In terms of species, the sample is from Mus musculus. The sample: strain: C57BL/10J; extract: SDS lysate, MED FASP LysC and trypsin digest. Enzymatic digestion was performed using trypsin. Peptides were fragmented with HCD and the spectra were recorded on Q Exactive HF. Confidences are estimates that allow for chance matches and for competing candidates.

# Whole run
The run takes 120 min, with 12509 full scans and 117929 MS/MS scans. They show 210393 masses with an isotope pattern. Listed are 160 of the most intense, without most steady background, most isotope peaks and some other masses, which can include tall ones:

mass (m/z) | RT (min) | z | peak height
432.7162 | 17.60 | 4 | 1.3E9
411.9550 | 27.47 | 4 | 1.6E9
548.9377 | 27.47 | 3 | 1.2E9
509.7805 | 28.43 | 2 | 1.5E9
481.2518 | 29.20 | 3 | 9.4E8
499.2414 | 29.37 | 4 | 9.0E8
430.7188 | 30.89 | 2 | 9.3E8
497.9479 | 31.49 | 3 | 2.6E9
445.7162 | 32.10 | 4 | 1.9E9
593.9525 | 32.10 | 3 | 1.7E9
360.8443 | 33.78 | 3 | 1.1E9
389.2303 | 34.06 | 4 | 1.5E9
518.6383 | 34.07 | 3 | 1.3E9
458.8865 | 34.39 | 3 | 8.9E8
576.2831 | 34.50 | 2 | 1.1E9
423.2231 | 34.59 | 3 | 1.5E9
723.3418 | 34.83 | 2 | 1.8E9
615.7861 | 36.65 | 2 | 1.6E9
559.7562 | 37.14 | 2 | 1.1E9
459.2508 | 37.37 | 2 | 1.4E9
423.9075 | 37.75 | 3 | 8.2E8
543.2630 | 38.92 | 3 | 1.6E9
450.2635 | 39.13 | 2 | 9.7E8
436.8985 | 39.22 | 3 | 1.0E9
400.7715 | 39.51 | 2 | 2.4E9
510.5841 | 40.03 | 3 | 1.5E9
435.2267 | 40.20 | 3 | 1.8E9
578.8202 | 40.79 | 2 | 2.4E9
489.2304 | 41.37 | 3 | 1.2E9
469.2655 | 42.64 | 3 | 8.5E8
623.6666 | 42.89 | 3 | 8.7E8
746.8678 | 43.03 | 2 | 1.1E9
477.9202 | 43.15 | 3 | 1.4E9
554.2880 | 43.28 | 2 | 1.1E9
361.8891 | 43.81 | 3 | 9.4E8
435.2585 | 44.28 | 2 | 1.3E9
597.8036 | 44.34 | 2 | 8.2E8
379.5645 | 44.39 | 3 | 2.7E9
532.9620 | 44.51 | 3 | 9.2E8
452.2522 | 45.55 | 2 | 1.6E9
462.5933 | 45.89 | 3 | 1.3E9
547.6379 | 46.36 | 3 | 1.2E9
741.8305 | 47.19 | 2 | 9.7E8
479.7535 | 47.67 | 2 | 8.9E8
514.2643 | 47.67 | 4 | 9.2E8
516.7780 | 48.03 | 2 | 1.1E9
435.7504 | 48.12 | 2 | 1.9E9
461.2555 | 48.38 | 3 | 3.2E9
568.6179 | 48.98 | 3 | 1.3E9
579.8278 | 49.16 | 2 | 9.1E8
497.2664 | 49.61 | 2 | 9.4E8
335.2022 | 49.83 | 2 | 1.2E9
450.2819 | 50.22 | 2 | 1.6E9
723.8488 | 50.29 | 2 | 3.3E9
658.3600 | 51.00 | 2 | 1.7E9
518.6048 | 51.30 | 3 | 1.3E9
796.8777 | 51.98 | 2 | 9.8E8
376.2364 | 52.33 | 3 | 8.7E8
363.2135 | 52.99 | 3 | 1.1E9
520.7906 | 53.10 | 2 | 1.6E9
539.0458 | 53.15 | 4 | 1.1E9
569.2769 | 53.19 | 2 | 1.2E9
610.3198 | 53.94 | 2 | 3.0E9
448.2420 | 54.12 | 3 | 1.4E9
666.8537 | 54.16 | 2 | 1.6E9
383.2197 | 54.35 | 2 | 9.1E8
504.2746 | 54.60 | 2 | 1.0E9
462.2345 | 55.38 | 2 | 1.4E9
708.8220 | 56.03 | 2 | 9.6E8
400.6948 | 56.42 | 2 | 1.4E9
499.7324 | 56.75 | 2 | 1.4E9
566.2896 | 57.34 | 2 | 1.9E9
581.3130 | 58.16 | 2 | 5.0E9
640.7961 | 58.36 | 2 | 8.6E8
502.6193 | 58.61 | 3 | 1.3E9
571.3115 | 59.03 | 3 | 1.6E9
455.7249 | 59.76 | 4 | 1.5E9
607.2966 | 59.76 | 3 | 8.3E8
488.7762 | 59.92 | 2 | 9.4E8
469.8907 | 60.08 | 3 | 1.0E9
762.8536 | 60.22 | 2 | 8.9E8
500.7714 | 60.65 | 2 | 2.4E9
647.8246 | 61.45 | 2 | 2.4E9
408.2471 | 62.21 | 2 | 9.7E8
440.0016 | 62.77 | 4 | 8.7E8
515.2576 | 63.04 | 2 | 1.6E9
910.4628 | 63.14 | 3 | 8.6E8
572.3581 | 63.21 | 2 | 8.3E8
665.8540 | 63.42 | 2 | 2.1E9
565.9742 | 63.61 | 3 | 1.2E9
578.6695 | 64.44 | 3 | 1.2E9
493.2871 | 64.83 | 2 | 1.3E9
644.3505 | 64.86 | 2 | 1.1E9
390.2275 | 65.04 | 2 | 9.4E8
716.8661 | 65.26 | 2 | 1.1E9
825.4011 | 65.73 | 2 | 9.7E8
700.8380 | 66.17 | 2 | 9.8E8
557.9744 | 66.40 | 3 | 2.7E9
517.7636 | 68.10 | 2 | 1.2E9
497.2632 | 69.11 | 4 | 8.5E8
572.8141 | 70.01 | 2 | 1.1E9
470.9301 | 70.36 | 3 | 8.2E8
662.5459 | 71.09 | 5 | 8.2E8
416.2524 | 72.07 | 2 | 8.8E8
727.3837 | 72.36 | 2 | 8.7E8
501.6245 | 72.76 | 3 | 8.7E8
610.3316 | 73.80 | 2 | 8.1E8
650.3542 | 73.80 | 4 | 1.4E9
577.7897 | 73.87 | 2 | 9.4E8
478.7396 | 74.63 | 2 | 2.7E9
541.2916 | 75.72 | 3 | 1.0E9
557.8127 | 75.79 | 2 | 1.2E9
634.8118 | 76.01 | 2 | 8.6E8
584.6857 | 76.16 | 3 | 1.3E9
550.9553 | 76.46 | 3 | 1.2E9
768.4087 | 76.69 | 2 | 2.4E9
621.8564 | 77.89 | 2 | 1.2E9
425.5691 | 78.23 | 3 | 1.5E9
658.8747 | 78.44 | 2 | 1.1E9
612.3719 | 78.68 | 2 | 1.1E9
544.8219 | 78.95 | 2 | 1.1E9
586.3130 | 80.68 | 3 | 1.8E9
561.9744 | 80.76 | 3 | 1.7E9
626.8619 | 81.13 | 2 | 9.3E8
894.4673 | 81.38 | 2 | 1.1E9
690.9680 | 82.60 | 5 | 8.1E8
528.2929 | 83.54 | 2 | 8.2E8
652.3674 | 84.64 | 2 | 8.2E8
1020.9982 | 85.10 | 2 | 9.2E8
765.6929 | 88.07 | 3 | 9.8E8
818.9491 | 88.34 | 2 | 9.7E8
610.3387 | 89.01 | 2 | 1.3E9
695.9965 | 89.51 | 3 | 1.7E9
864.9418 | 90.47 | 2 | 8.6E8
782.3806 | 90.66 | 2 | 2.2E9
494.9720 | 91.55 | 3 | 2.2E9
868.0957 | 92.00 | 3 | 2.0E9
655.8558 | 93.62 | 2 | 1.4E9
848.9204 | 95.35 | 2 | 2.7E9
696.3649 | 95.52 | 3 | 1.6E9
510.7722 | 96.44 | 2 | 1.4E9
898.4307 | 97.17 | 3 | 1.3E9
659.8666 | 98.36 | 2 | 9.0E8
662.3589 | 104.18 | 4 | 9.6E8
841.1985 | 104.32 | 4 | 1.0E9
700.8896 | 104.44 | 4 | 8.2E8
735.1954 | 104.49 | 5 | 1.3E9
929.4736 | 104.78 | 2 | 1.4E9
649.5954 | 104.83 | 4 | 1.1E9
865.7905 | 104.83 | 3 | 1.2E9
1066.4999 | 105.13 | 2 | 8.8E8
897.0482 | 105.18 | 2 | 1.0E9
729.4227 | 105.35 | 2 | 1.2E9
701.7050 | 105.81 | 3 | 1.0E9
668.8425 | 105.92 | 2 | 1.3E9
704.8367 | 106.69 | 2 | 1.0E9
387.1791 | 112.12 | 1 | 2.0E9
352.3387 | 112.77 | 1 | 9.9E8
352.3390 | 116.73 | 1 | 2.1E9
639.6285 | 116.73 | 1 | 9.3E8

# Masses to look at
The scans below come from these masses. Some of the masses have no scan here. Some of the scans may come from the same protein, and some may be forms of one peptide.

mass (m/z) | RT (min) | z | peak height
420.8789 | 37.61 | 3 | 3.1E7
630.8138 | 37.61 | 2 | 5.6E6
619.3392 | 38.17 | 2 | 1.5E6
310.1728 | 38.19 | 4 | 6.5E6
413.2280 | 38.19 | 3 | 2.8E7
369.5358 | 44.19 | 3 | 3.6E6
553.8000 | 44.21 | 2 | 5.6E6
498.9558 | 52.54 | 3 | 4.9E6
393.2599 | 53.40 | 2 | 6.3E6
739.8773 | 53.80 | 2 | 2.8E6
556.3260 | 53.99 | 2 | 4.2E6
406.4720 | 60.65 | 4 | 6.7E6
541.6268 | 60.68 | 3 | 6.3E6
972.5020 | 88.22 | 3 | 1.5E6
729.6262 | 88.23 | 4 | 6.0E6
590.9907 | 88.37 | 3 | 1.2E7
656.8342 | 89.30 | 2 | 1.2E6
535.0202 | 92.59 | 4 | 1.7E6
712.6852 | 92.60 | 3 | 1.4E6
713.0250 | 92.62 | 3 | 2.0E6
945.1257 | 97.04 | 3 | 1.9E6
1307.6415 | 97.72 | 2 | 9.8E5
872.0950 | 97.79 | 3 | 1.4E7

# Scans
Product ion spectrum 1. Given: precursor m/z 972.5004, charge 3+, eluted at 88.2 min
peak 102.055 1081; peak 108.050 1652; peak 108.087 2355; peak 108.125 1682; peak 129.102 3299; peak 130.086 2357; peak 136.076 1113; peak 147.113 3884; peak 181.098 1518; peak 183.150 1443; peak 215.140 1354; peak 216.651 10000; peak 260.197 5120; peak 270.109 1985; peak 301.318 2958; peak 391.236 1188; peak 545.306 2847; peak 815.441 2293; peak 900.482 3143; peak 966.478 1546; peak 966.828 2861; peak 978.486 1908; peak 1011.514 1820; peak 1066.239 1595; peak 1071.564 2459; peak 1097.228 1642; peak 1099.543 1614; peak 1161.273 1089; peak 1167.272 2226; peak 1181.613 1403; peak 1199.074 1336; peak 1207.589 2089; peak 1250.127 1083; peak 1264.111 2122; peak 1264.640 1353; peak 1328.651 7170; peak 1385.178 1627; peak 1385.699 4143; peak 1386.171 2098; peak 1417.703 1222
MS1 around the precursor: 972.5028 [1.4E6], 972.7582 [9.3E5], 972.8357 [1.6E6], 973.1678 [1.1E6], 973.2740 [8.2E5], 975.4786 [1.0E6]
Hits:
  LENDQIENLRQRFGGGQLEESLELK	high, 90%
Fragment assignments: y_1 at 147.113 | y_2 at 260.197 | b_17²⁺ at 978.486 | b_19²⁺ at 1099.543 | b_21²⁺ at 1207.589 | b_23²⁺ at 1328.651 | b_24²⁺ at 1385.178 | y_1-H2O at 129.102 | y_1-NH3 at 130.086 | y_9-NH3 at 1071.564 | b_21-NH3²⁺ at 1199.074 | a_2 at 215.140 | precursor-NH3³⁺ at 966.828 | immonium E at 102.055

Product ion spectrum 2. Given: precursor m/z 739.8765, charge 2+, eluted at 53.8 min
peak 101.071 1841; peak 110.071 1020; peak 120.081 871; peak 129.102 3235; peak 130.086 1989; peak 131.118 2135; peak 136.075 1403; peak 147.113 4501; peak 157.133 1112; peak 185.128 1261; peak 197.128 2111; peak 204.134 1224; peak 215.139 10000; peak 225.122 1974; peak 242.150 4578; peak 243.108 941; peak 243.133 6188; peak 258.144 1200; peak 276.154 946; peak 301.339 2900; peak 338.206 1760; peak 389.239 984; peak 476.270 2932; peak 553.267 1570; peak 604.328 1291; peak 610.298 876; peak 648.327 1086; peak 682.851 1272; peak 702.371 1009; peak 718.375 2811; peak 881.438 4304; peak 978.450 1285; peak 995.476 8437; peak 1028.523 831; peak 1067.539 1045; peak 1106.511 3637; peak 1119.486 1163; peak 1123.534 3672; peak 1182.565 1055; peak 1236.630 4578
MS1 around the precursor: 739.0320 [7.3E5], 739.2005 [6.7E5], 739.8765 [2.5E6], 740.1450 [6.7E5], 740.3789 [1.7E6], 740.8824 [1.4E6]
Hits:
  EILQNYNQSLEK	very high, 99%
Fragment assignments: y_1 at 147.113 | y_2 at 276.154 | y_3 at 389.239 | y_4 at 476.270 | y_5 at 604.328 | y_6 at 718.375 | y_7 at 881.438 | y_8 at 995.476 | y_9 at 1123.534 | b_2 at 243.133 | y_1-H2O at 129.102 | y_1-NH3 at 130.086 | y_2-H2O at 258.144 | y_8-NH3 at 978.450 | y_9-NH3 at 1106.511 | y_9-H2O²⁺ at 553.267 | y_10-NH3²⁺ at 610.298 | b_2-H2O at 225.122 | b_3-H2O at 338.206 | a_2 at 215.139 | internal-LQ at 242.150 | internal-QN at 243.108 | immonium Q at 101.071 | immonium Y at 136.075

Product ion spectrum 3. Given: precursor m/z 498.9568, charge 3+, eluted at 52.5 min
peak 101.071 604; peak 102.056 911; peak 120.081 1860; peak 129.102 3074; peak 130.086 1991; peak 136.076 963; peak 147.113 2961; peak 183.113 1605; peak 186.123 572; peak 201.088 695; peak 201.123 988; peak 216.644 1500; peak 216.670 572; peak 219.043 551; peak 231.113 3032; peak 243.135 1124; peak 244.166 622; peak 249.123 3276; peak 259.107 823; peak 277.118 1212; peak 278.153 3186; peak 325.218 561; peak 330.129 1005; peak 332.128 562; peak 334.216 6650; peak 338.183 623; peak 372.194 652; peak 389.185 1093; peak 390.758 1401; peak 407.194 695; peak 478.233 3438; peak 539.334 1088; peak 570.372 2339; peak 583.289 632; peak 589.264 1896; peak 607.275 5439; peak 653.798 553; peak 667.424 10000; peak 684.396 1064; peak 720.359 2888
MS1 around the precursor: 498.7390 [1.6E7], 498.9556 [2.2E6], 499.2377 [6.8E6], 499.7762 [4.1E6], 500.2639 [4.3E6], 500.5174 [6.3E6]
Hits:
  QLALAEGKPIETPK	low, 60%
Fragment assignments: y_1 at 147.113 | y_2 at 244.166 | y_6 at 684.396 | y_1-H2O at 129.102 | y_1-NH3 at 130.086 | a_1 at 101.071 | immonium E at 102.056
Likely also present: EFIEAEMK (2+), giving b_2 at 277.118 | y_2 at 278.153 | y_3 at 407.194 | y_4 at 478.233 | y_5 at 607.275 | y_6 at 720.359

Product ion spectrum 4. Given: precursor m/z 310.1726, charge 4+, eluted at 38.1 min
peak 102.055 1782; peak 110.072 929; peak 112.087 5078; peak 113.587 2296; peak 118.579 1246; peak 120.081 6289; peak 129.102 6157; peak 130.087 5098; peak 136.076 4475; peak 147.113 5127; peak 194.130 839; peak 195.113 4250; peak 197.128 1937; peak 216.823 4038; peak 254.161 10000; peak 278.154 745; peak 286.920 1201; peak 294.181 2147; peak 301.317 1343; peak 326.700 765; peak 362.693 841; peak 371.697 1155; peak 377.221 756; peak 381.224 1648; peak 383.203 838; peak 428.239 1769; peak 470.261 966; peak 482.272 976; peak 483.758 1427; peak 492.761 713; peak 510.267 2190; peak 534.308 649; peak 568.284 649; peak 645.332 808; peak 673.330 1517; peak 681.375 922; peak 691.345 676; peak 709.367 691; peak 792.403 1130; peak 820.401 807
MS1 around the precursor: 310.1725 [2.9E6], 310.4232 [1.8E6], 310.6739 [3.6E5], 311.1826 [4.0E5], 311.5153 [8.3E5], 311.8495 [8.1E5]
Hits:
  RPELREYFK	very high, 99%
Fragment assignments: y_1 at 147.113 | y_2 at 294.181 | y_5²⁺ at 371.697 | y_6²⁺ at 428.239 | y_7²⁺ at 492.761 | b_2 at 254.161 | b_3 at 383.203 | b_5²⁺ at 326.700 | y_1-H2O at 129.102 | y_1-NH3 at 130.087 | y_5-H2O²⁺ at 362.693 | y_7-H2O²⁺ at 483.758 | b_2-H2O²⁺ at 118.579 | immonium E at 102.055 | immonium R-NH3 at 112.087 | immonium F at 120.081 | immonium Y at 136.076

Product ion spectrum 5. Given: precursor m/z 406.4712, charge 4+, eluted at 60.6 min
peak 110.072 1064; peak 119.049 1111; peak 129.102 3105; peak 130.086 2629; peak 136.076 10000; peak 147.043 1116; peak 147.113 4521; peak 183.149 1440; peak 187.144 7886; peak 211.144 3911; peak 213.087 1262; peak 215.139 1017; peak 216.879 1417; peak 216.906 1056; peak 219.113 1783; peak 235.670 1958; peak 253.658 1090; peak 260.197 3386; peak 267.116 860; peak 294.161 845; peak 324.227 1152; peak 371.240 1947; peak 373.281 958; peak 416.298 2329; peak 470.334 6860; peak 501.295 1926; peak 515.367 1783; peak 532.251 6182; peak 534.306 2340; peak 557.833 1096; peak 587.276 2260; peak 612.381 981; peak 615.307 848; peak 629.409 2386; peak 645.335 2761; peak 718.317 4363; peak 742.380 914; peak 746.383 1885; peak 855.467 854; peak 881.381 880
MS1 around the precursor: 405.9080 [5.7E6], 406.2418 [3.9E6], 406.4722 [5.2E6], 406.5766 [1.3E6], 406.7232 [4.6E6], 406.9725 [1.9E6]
Hits:
  YMDRSLDINVLRK	high, 90%
Fragment assignments: y_1 at 147.113 | y_3 at 416.298 | y_4 at 515.367 | y_5 at 629.409 | b_7 at 881.381 | y_1-H2O at 129.102 | y_1-NH3 at 130.086 | y_5-NH3 at 612.381 | a_2 at 267.116 | immonium Y at 136.076

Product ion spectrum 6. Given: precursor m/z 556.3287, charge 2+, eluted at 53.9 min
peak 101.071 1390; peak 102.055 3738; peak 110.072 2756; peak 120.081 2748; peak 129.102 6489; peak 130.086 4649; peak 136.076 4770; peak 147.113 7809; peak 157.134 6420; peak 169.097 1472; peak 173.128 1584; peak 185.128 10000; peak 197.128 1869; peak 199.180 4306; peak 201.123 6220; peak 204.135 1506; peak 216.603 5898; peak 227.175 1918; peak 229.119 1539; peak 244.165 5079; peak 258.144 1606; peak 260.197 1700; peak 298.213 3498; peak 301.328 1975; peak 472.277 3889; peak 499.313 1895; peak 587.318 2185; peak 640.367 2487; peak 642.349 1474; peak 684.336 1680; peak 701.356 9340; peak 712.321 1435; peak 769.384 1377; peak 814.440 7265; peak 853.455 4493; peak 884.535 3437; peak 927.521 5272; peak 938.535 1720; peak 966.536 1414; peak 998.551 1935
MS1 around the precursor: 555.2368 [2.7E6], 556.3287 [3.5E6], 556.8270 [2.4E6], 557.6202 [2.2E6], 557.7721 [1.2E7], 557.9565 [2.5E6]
Hits:
  LALLNNTQPK	very high, 99%
Fragment assignments: y_1 at 147.113 | y_2 at 244.165 | y_5 at 587.318 | y_6 at 701.356 | y_7 at 814.440 | y_8 at 927.521 | b_2 at 185.128 | b_3 at 298.213 | y_1-H2O at 129.102 | y_1-NH3 at 130.086 | y_6-NH3 at 684.336 | a_2 at 157.134 | internal-LL-CO at 199.180 | internal-LL at 227.175 | immonium Q at 101.071

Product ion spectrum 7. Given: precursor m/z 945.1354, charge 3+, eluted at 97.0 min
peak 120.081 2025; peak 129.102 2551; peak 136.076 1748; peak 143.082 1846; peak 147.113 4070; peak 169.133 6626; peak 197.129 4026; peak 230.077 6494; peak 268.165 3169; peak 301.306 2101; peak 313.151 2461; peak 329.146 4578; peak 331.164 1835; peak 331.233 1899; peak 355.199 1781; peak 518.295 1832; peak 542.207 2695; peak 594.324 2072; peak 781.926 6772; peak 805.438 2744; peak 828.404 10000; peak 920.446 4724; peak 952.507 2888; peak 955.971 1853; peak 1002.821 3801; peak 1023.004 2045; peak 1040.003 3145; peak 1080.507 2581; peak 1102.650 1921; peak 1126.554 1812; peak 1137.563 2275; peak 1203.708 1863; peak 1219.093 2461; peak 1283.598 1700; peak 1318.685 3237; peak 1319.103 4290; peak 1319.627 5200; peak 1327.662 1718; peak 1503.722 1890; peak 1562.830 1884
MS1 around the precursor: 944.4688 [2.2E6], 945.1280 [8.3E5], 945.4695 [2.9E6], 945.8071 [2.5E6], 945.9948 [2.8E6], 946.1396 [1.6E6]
Hits: unidentified

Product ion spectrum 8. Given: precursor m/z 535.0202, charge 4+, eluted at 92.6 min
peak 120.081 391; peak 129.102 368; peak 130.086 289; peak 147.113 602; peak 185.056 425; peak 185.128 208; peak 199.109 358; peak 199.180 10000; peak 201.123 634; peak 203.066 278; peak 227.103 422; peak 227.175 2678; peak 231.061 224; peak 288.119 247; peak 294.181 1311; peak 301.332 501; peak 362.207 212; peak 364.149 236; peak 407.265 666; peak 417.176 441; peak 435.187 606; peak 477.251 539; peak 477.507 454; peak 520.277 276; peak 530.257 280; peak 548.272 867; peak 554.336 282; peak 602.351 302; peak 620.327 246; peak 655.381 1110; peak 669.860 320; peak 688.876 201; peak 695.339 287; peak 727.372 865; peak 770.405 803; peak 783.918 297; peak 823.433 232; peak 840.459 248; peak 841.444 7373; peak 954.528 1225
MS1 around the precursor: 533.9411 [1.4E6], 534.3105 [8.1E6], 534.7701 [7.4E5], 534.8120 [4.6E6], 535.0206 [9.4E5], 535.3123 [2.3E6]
Hits:
  DDPELIDVLVRNAETHGDK via the M+1 peak	high, 90%
Fragment assignments: y_1 at 147.113 | y_11²⁺ at 620.327 | y_12²⁺ at 669.860 | y_13²⁺ at 727.372 | y_14²⁺ at 783.918 | y_15²⁺ at 840.459 | b_2 at 231.061 | y_1-H2O at 129.102 | y_1-NH3 at 130.086 | a_2 at 203.066

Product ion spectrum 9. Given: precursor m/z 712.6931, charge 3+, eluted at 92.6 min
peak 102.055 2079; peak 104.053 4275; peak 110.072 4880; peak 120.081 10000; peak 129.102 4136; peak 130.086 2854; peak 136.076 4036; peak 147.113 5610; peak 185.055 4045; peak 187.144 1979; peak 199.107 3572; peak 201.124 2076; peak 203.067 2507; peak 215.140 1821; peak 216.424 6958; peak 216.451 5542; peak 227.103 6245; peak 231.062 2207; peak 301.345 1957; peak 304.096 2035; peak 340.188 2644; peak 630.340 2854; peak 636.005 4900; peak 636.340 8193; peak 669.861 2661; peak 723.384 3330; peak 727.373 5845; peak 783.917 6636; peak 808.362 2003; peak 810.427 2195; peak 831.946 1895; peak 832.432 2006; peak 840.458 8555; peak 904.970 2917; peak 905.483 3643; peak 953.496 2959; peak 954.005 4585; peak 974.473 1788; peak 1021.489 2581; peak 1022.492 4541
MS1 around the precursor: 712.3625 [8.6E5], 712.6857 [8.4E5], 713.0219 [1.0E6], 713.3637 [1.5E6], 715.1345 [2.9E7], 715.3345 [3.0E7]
Hits:
  DDPELIDVLVRNAETHGDK	high, 90%
Fragment assignments: y_1 at 147.113 | y_12²⁺ at 669.861 | y_13²⁺ at 727.373 | y_14²⁺ at 783.917 | y_15²⁺ at 840.458 | y_16²⁺ at 904.970 | y_17²⁺ at 953.496 | y_17³⁺ at 636.005 | b_2 at 231.062 | y_1-H2O at 129.102 | y_1-NH3 at 130.086 | y_15-NH3²⁺ at 831.946 | a_2 at 203.067 | internal-PEL at 340.188 | immonium E at 102.055 | immonium H at 110.072 | y_17³⁺ 13C at 636.340 | y_17²⁺ 13C at 954.005

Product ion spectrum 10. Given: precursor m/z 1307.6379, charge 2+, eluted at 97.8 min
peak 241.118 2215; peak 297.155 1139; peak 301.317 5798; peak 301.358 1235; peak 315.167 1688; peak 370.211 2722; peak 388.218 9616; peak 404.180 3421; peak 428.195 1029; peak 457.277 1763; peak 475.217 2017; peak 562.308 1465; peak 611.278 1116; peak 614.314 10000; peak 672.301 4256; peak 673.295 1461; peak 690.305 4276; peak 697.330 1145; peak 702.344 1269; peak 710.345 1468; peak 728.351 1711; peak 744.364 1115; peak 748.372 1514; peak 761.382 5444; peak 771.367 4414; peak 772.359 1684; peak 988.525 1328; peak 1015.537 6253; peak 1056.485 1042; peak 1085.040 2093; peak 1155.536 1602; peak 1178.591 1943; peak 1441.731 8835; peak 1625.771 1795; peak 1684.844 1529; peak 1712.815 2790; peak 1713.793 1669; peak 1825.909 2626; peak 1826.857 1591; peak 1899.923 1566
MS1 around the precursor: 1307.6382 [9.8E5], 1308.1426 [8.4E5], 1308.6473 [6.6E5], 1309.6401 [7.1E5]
Hits:
  AVGSMPTAGSAGSVPENLNLFPEPGSK	high, 90%
Fragment assignments: y_4 at 388.218 | y_6 at 614.314 | y_7 at 761.382 | y_9 at 988.525 | y_13 at 1441.731 | y_16 at 1684.844 | y_19 at 1899.923 | y_22²⁺ at 1085.040 | b_4 at 315.167 | b_9 at 772.359 | y_4-H2O at 370.211 | y_7-NH3 at 744.364 | y_18-NH3 at 1825.909 | b_4-H2O at 297.155 | b_5-H2O at 428.195 | b_8-H2O at 697.330 | b_13-H2O at 1056.485 | b_14-H2O at 1155.536

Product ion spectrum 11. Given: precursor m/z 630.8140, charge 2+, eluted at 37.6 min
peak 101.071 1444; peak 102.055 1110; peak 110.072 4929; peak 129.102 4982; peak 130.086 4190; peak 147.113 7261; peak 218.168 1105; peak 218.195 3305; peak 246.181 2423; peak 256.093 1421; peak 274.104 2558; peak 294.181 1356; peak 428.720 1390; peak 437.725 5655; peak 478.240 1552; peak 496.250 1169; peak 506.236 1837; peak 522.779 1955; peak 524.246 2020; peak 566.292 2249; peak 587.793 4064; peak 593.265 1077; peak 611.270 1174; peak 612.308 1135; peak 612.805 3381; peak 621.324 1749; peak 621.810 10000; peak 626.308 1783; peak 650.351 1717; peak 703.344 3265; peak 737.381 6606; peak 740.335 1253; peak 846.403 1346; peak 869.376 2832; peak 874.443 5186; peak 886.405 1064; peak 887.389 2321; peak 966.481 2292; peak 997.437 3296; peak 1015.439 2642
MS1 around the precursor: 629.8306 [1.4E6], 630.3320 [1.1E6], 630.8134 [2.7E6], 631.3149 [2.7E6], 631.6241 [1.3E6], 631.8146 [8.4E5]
Hits:
  ESGLHSFEQVK	very high, 99%
Fragment assignments: y_1 at 147.113 | y_2 at 246.181 | y_5 at 650.351 | y_6 at 737.381 | y_7 at 874.443 | y_7²⁺ at 437.725 | y_9²⁺ at 522.779 | y_10²⁺ at 566.292 | b_3 at 274.104 | b_5 at 524.246 | b_8 at 887.389 | b_9 at 1015.439 | y_1-H2O at 129.102 | y_1-NH3 at 130.086 | y_7-H2O²⁺ at 428.720 | b_3-H2O at 256.093 | b_5-H2O at 506.236 | b_6-H2O at 593.265 | b_7-H2O at 740.335 | b_8-H2O at 869.376 | b_9-H2O at 997.437 | a_1 at 102.055 | a_5 at 496.250 | precursor-H2O²⁺ at 621.810 | immonium Q at 101.071 | immonium H at 110.072

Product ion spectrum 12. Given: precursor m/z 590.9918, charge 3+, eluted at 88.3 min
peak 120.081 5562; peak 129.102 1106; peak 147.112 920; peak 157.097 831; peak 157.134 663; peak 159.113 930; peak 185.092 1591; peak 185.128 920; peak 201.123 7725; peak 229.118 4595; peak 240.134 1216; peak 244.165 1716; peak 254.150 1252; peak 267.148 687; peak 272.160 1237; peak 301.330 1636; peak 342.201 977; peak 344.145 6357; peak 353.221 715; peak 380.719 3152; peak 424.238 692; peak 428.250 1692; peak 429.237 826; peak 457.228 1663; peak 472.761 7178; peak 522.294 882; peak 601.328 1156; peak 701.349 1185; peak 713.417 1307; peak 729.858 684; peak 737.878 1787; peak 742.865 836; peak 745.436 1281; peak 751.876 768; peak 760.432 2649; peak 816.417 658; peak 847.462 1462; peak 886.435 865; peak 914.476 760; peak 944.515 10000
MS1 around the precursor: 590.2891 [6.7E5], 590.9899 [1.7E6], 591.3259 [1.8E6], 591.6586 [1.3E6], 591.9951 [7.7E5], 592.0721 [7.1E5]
Hits:
  DLDLLASVPSPSSVSRK	very high, 99%
Fragment assignments: y_1 at 147.112 | y_7 at 760.432 | y_7²⁺ at 380.719 | y_8 at 847.462 | y_8²⁺ at 424.238 | y_9 at 944.515 | y_9²⁺ at 472.761 | y_10²⁺ at 522.294 | y_12²⁺ at 601.328 | b_2 at 229.118 | b_3 at 344.145 | b_4 at 457.228 | y_1-H2O at 129.102 | a_2 at 201.123 | a_4 at 429.237 | internal-PS-CO at 157.097 | internal-LA-CO at 157.134 | internal-PS at 185.092 | internal-LA at 185.128 | internal-LAS-H2O at 254.150 | internal-LAS at 272.160 | internal-LDL at 342.201

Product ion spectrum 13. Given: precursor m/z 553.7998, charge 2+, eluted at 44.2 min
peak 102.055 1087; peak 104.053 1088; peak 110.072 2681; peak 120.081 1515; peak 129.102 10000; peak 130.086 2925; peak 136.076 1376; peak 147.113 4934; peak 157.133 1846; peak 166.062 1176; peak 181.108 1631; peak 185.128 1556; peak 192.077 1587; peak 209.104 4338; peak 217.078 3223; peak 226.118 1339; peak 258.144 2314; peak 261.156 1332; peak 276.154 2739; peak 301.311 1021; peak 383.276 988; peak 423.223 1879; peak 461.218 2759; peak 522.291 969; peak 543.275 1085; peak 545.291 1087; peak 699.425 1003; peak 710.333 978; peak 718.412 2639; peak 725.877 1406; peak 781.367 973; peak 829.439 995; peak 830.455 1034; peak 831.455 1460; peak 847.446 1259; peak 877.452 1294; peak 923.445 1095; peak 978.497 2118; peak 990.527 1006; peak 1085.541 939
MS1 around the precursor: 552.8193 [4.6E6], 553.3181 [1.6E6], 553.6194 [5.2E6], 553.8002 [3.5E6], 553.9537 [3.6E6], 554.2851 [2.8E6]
Hits:
  KMEPVVFEK	very high, 99%
Fragment assignments: y_1 at 147.113 | y_2 at 276.154 | y_3 at 423.223 | y_4 at 522.291 | y_6 at 718.412 | y_7 at 847.446 | y_8 at 978.497 | b_7 at 831.455 | y_1-H2O at 129.102 | y_1-NH3 at 130.086 | y_2-H2O at 258.144 | y_7-H2O at 829.439 | precursor-NH3²⁺ at 545.291 | immonium E at 102.055 | immonium M at 104.053 | immonium F at 120.081

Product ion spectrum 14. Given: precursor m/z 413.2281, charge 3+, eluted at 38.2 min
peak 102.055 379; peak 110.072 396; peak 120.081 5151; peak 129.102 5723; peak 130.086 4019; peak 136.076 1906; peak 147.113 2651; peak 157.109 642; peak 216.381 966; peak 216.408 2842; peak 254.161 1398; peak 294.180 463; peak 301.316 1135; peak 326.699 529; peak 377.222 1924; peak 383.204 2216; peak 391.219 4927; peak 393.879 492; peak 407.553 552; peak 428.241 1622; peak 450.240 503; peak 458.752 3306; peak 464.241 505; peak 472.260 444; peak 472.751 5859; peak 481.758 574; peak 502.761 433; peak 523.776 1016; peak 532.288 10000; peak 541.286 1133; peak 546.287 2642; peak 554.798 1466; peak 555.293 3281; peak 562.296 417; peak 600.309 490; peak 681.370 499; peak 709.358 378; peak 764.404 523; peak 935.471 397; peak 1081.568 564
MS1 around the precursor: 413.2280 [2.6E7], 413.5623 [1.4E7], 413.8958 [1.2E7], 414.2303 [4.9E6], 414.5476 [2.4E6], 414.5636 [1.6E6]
Same neutral mass as scan 4, in a different charge state and at about the same time. Shared peaks include scan 4's b_2, b_3, b_5²⁺, y_1, y_2 and y_6²⁺.
Hits:
  RPELREYFK	very high, 99%
Fragment assignments: y_1 at 147.113 | y_2 at 294.180 | y_6²⁺ at 428.241 | y_8 at 1081.568 | y_8²⁺ at 541.286 | b_2 at 254.161 | b_3 at 383.204 | b_5²⁺ at 326.699 | b_6²⁺ at 391.219 | b_7²⁺ at 472.751 | b_8²⁺ at 546.287 | y_1-H2O at 129.102 | y_1-NH3 at 130.086 | y_8-H2O²⁺ at 532.288 | b_6-NH3 at 764.404 | b_7-NH3²⁺ at 464.241 | precursor-NH3³⁺ at 407.553 | internal-LREY at 562.296 | immonium E at 102.055 | immonium F at 120.081 | immonium Y at 136.076

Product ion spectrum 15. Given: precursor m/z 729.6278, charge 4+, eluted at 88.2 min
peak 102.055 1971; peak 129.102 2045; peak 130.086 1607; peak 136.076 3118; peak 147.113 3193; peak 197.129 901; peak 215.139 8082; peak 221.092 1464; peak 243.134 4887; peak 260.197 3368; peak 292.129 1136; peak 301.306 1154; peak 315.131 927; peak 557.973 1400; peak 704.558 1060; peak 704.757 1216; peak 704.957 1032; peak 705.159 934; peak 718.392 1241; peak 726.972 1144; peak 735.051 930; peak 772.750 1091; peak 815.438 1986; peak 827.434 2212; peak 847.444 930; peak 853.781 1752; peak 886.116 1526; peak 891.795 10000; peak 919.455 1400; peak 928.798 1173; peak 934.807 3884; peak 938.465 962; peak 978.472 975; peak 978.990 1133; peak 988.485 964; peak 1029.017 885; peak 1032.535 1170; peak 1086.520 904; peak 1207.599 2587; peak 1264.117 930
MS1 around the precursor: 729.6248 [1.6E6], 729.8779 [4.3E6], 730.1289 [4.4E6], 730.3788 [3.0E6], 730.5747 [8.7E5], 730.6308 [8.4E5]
The same neutral mass as scan 1, in a different charge state and at about the same time. The peaks in common include scan 1's b_17²⁺, b_21²⁺, y_1 and y_2.
Hits:
  LENDQIENLRQRFGGGQLEESLELK	very high, 99%
Fragment assignments: y_1 at 147.113 | y_2 at 260.197 | y_6 at 718.392 | y_7 at 847.444 | y_19³⁺ at 735.051 | y_20³⁺ at 772.750 | y_21³⁺ at 815.438 | y_22³⁺ at 853.781 | y_23³⁺ at 891.795 | y_24³⁺ at 934.807 | b_2 at 243.134 | b_17²⁺ at 978.472 | b_21²⁺ at 1207.599 | b_22²⁺ at 1264.117 | b_23³⁺ at 886.116 | y_1-H2O at 129.102 | y_1-NH3 at 130.086 | a_2 at 215.139 | immonium E at 102.055
Likely also present: AENLLLDADMNIK (2+), giving b_3 at 315.131 | y_8 at 919.455 | y_9 at 1032.535 | b_10 at 1086.520

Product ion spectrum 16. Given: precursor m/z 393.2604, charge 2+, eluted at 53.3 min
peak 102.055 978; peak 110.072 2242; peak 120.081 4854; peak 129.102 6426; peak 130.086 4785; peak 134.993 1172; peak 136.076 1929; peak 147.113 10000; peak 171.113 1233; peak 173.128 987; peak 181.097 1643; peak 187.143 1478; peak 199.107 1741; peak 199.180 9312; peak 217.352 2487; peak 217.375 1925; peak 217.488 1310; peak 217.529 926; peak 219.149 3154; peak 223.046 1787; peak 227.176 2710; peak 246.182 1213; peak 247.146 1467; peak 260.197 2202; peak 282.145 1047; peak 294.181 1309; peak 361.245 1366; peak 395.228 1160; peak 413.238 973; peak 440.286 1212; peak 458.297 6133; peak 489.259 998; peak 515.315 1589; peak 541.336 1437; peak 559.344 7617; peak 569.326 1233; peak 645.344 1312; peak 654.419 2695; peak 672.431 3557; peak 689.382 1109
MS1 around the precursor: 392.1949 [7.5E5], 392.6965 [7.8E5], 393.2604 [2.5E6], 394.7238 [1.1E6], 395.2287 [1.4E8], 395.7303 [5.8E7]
Hits:
  LLTPTLK	moderate, 75%
  ILTPTLK	very low, 20%
Mass alone cannot separate the I and L versions.
Fragment assignments (best match): y_1 at 147.113 | y_2 at 260.197 | y_3 at 361.245 | y_4 at 458.297 | y_5 at 559.344 | y_6 at 672.431 | b_2 at 227.176 | y_1-H2O at 129.102 | y_1-NH3 at 130.086 | y_4-H2O at 440.286 | y_5-H2O at 541.336 | y_6-H2O at 654.419 | a_2 at 199.180 | internal-TP-CO at 171.113 | internal-TP-H2O at 181.097 | internal-TP at 199.107 | internal-LTPT at 413.238

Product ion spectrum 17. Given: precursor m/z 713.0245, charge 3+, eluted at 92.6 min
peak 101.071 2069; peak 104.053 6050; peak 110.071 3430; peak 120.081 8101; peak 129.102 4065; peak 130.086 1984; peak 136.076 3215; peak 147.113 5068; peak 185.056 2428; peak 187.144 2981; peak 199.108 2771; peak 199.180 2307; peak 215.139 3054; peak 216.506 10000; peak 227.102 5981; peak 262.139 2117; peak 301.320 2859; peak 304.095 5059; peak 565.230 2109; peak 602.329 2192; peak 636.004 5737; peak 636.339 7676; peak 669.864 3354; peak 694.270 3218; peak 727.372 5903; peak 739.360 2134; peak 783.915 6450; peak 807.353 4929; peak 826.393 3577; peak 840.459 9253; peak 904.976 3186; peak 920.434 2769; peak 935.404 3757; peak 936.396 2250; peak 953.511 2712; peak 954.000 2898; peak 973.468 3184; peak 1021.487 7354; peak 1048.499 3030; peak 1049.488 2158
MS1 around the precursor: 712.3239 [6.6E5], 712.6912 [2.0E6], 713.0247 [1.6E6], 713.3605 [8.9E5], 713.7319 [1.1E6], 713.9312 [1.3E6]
Hits:
  DDPELIDVLVRNAETHGDK via the M+1 peak	high, 90%
Fragment assignments: y_1 at 147.113 | y_2 at 262.139 | y_12²⁺ at 669.864 | y_13²⁺ at 727.372 | y_14²⁺ at 783.915 | y_15²⁺ at 840.459 | y_16²⁺ at 904.976 | y_17²⁺ at 953.511 | y_17³⁺ at 636.004 | y_1-H2O at 129.102 | y_1-NH3 at 130.086 | immonium H at 110.071 | y_17³⁺ 13C at 636.339

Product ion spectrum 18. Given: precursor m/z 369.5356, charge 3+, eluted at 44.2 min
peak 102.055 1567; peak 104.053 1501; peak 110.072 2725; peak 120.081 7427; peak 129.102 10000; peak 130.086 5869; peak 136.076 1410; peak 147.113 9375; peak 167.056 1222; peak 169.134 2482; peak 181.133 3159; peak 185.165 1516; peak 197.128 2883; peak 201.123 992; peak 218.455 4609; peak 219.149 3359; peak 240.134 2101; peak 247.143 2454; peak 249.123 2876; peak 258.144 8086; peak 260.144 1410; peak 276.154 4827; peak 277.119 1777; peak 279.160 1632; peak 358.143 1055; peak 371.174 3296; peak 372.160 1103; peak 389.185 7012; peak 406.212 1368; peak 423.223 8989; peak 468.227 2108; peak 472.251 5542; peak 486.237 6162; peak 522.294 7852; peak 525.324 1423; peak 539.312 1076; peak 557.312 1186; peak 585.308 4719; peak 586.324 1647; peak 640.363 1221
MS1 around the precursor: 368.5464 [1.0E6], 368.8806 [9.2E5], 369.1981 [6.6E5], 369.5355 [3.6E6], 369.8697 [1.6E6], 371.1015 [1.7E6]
The same neutral mass as scan 13, at another charge and at about the same time. Shared peaks include that scan's y_1, y_2, y_3 and y_4.
Hits:
  KMEPVVFEK	very high, 99%
Fragment assignments: y_1 at 147.113 | y_2 at 276.154 | y_3 at 423.223 | y_4 at 522.294 | b_2 at 260.144 | b_3 at 389.185 | b_4 at 486.237 | b_5 at 585.308 | y_1-H2O at 129.102 | y_1-NH3 at 130.086 | y_2-H2O at 258.144 | b_3-H2O at 371.174 | b_3-NH3 at 372.160 | b_4-H2O at 468.227 | a_5 at 557.312 | internal-PV-CO at 169.134 | internal-PV at 197.128 | internal-VF-CO at 219.149 | internal-VF at 247.143 | internal-FE-CO at 249.123 | internal-FE at 277.119 | internal-MEP at 358.143 | immonium E at 102.055 | immonium M at 104.053 | immonium F at 120.081

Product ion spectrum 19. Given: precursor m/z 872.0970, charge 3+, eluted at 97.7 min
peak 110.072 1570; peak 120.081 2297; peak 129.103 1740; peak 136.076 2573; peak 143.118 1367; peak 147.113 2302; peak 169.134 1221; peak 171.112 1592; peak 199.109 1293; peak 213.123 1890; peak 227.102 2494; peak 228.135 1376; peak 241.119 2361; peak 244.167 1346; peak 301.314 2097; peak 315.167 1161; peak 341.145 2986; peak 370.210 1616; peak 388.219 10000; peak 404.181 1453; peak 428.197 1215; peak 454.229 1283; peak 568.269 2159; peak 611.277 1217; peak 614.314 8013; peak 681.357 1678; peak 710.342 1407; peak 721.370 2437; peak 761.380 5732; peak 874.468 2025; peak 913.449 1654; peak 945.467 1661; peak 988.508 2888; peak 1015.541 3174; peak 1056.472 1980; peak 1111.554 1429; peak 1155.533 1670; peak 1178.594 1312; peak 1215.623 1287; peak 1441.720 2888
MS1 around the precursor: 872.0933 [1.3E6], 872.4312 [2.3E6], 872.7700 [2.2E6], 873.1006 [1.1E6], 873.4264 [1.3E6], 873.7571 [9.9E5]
The same neutral mass as scan 10, at another charge and at about the same time. Shared peaks include that scan's b_4, y_4, y_6, y_7, y_9 and y_13.
Hits:
  AVGSMPTAGSAGSVPENLNLFPEPGSK	high, 90%
Fragment assignments: y_1 at 147.113 | y_4 at 388.219 | y_6 at 614.314 | y_7 at 761.380 | y_8 at 874.468 | y_9 at 988.508 | y_13 at 1441.720 | y_13²⁺ at 721.370 | b_2 at 171.112 | b_3 at 228.135 | b_4 at 315.167 | y_1-H2O at 129.103 | y_4-H2O at 370.210 | y_18-NH3²⁺ at 913.449 | b_5-H2O at 428.197 | b_13-H2O at 1056.472 | a_2 at 143.118 | internal-PT at 199.109 | internal-PE at 227.102 | internal-PEN at 341.145 | internal-PENL at 454.229 | internal-PENLN at 568.269 | internal-PENLNL at 681.357 | immonium F at 120.081

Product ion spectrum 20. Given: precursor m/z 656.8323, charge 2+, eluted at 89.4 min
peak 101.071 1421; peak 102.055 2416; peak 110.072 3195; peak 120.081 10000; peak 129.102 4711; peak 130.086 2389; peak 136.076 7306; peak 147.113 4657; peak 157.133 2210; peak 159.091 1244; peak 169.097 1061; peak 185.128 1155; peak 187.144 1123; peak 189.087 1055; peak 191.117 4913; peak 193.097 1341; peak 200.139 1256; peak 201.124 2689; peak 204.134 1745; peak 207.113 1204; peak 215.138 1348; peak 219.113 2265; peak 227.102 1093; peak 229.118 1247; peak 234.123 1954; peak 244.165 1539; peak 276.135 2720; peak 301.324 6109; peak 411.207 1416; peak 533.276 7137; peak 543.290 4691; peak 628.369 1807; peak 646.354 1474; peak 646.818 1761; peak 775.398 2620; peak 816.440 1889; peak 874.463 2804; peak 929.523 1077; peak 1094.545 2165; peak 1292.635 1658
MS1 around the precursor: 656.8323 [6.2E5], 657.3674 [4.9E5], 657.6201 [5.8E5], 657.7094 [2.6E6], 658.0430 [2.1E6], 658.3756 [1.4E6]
Hits:
  AFGYVEIPCVSK	very high, 99%
Fragment assignments: y_1 at 147.113 | y_5 at 533.276 | y_6 at 646.354 | y_7 at 775.398 | y_8 at 874.463 | y_10 at 1094.545 | b_2 at 219.113 | b_3 at 276.135 | y_1-H2O at 129.102 | y_1-NH3 at 130.086 | a_2 at 191.117 | internal-VE-CO at 201.124 | internal-VE at 229.118 | immonium E at 102.055 | immonium F at 120.081 | immonium Y at 136.076

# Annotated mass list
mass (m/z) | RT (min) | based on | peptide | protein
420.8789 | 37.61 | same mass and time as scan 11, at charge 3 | ESGLHSFEQVK | Acsl6
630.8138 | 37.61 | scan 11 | ESGLHSFEQVK | Acsl6
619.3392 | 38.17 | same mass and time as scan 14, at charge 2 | RPELREYFK | Acsl6
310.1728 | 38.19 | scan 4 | RPELREYFK | Acsl6
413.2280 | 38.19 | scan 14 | RPELREYFK | Acsl6
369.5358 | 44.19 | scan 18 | KMEPVVFEK | Smap2
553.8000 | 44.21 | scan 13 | KMEPVVFEK | Smap2
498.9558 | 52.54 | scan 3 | QLALAEGKPIETPK (uncertain) | Mars1, if the peptide is right
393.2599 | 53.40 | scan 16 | LLTPTLK (I or L uncertain) | Acsl6 (or a close relative)
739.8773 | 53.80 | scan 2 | EILQNYNQSLEK | Skic3
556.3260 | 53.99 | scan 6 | LALLNNTQPK | Skic3
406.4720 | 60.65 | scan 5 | YMDRSLDINVLRK | Smap2
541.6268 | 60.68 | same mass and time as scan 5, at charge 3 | YMDRSLDINVLRK | Smap2
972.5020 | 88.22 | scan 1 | LENDQIENLRQRFGGGQLEESLELK | a variant or close relative of Mars1
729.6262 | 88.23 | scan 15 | LENDQIENLRQRFGGGQLEESLELK | a variant or close relative of Mars1
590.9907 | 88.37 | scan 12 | DLDLLASVPSPSSVSRK | Smap2
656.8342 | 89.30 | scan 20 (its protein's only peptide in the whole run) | AFGYVEIPCVSK | Ppcdc (rests on one peptide)
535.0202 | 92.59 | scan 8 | DDPELIDVLVRNAETHGDK via the M+1 peak | Skic3
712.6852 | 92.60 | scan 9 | DDPELIDVLVRNAETHGDK | Skic3
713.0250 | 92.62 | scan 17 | DDPELIDVLVRNAETHGDK via the M+1 peak | Skic3
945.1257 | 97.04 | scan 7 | unassigned | -
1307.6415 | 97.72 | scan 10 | AVGSMPTAGSAGSVPENLNLFPEPGSK | Smap2
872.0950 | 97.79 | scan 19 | AVGSMPTAGSAGSVPENLNLFPEPGSK | Smap2

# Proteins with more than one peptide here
- Scans 2, 6, 8, 9 and 17: 3 peptides of Superkiller complex protein 3 (Skic3, F8VPK0). These scans cover residues 1285-1294, 1314-1325 and 1533-1551 of its 1563 residues.
- Scans 4, 11, 14 and 16: 3 peptides of Long-chain-fatty-acid--CoA ligase 6 (Acsl6, Q91WC3). These scans cover residues 644-654, 669-675 and 678-686 of its 697 residues. 1 of the peptides could also come from a close relative.
- Scans 5, 10, 12, 13, 18 and 19: 4 peptides of Stromal membrane-associated protein 2 (Smap2, Q7TN29). These scans cover residues 123-135, 152-160 and 210-253 of its 428 residues.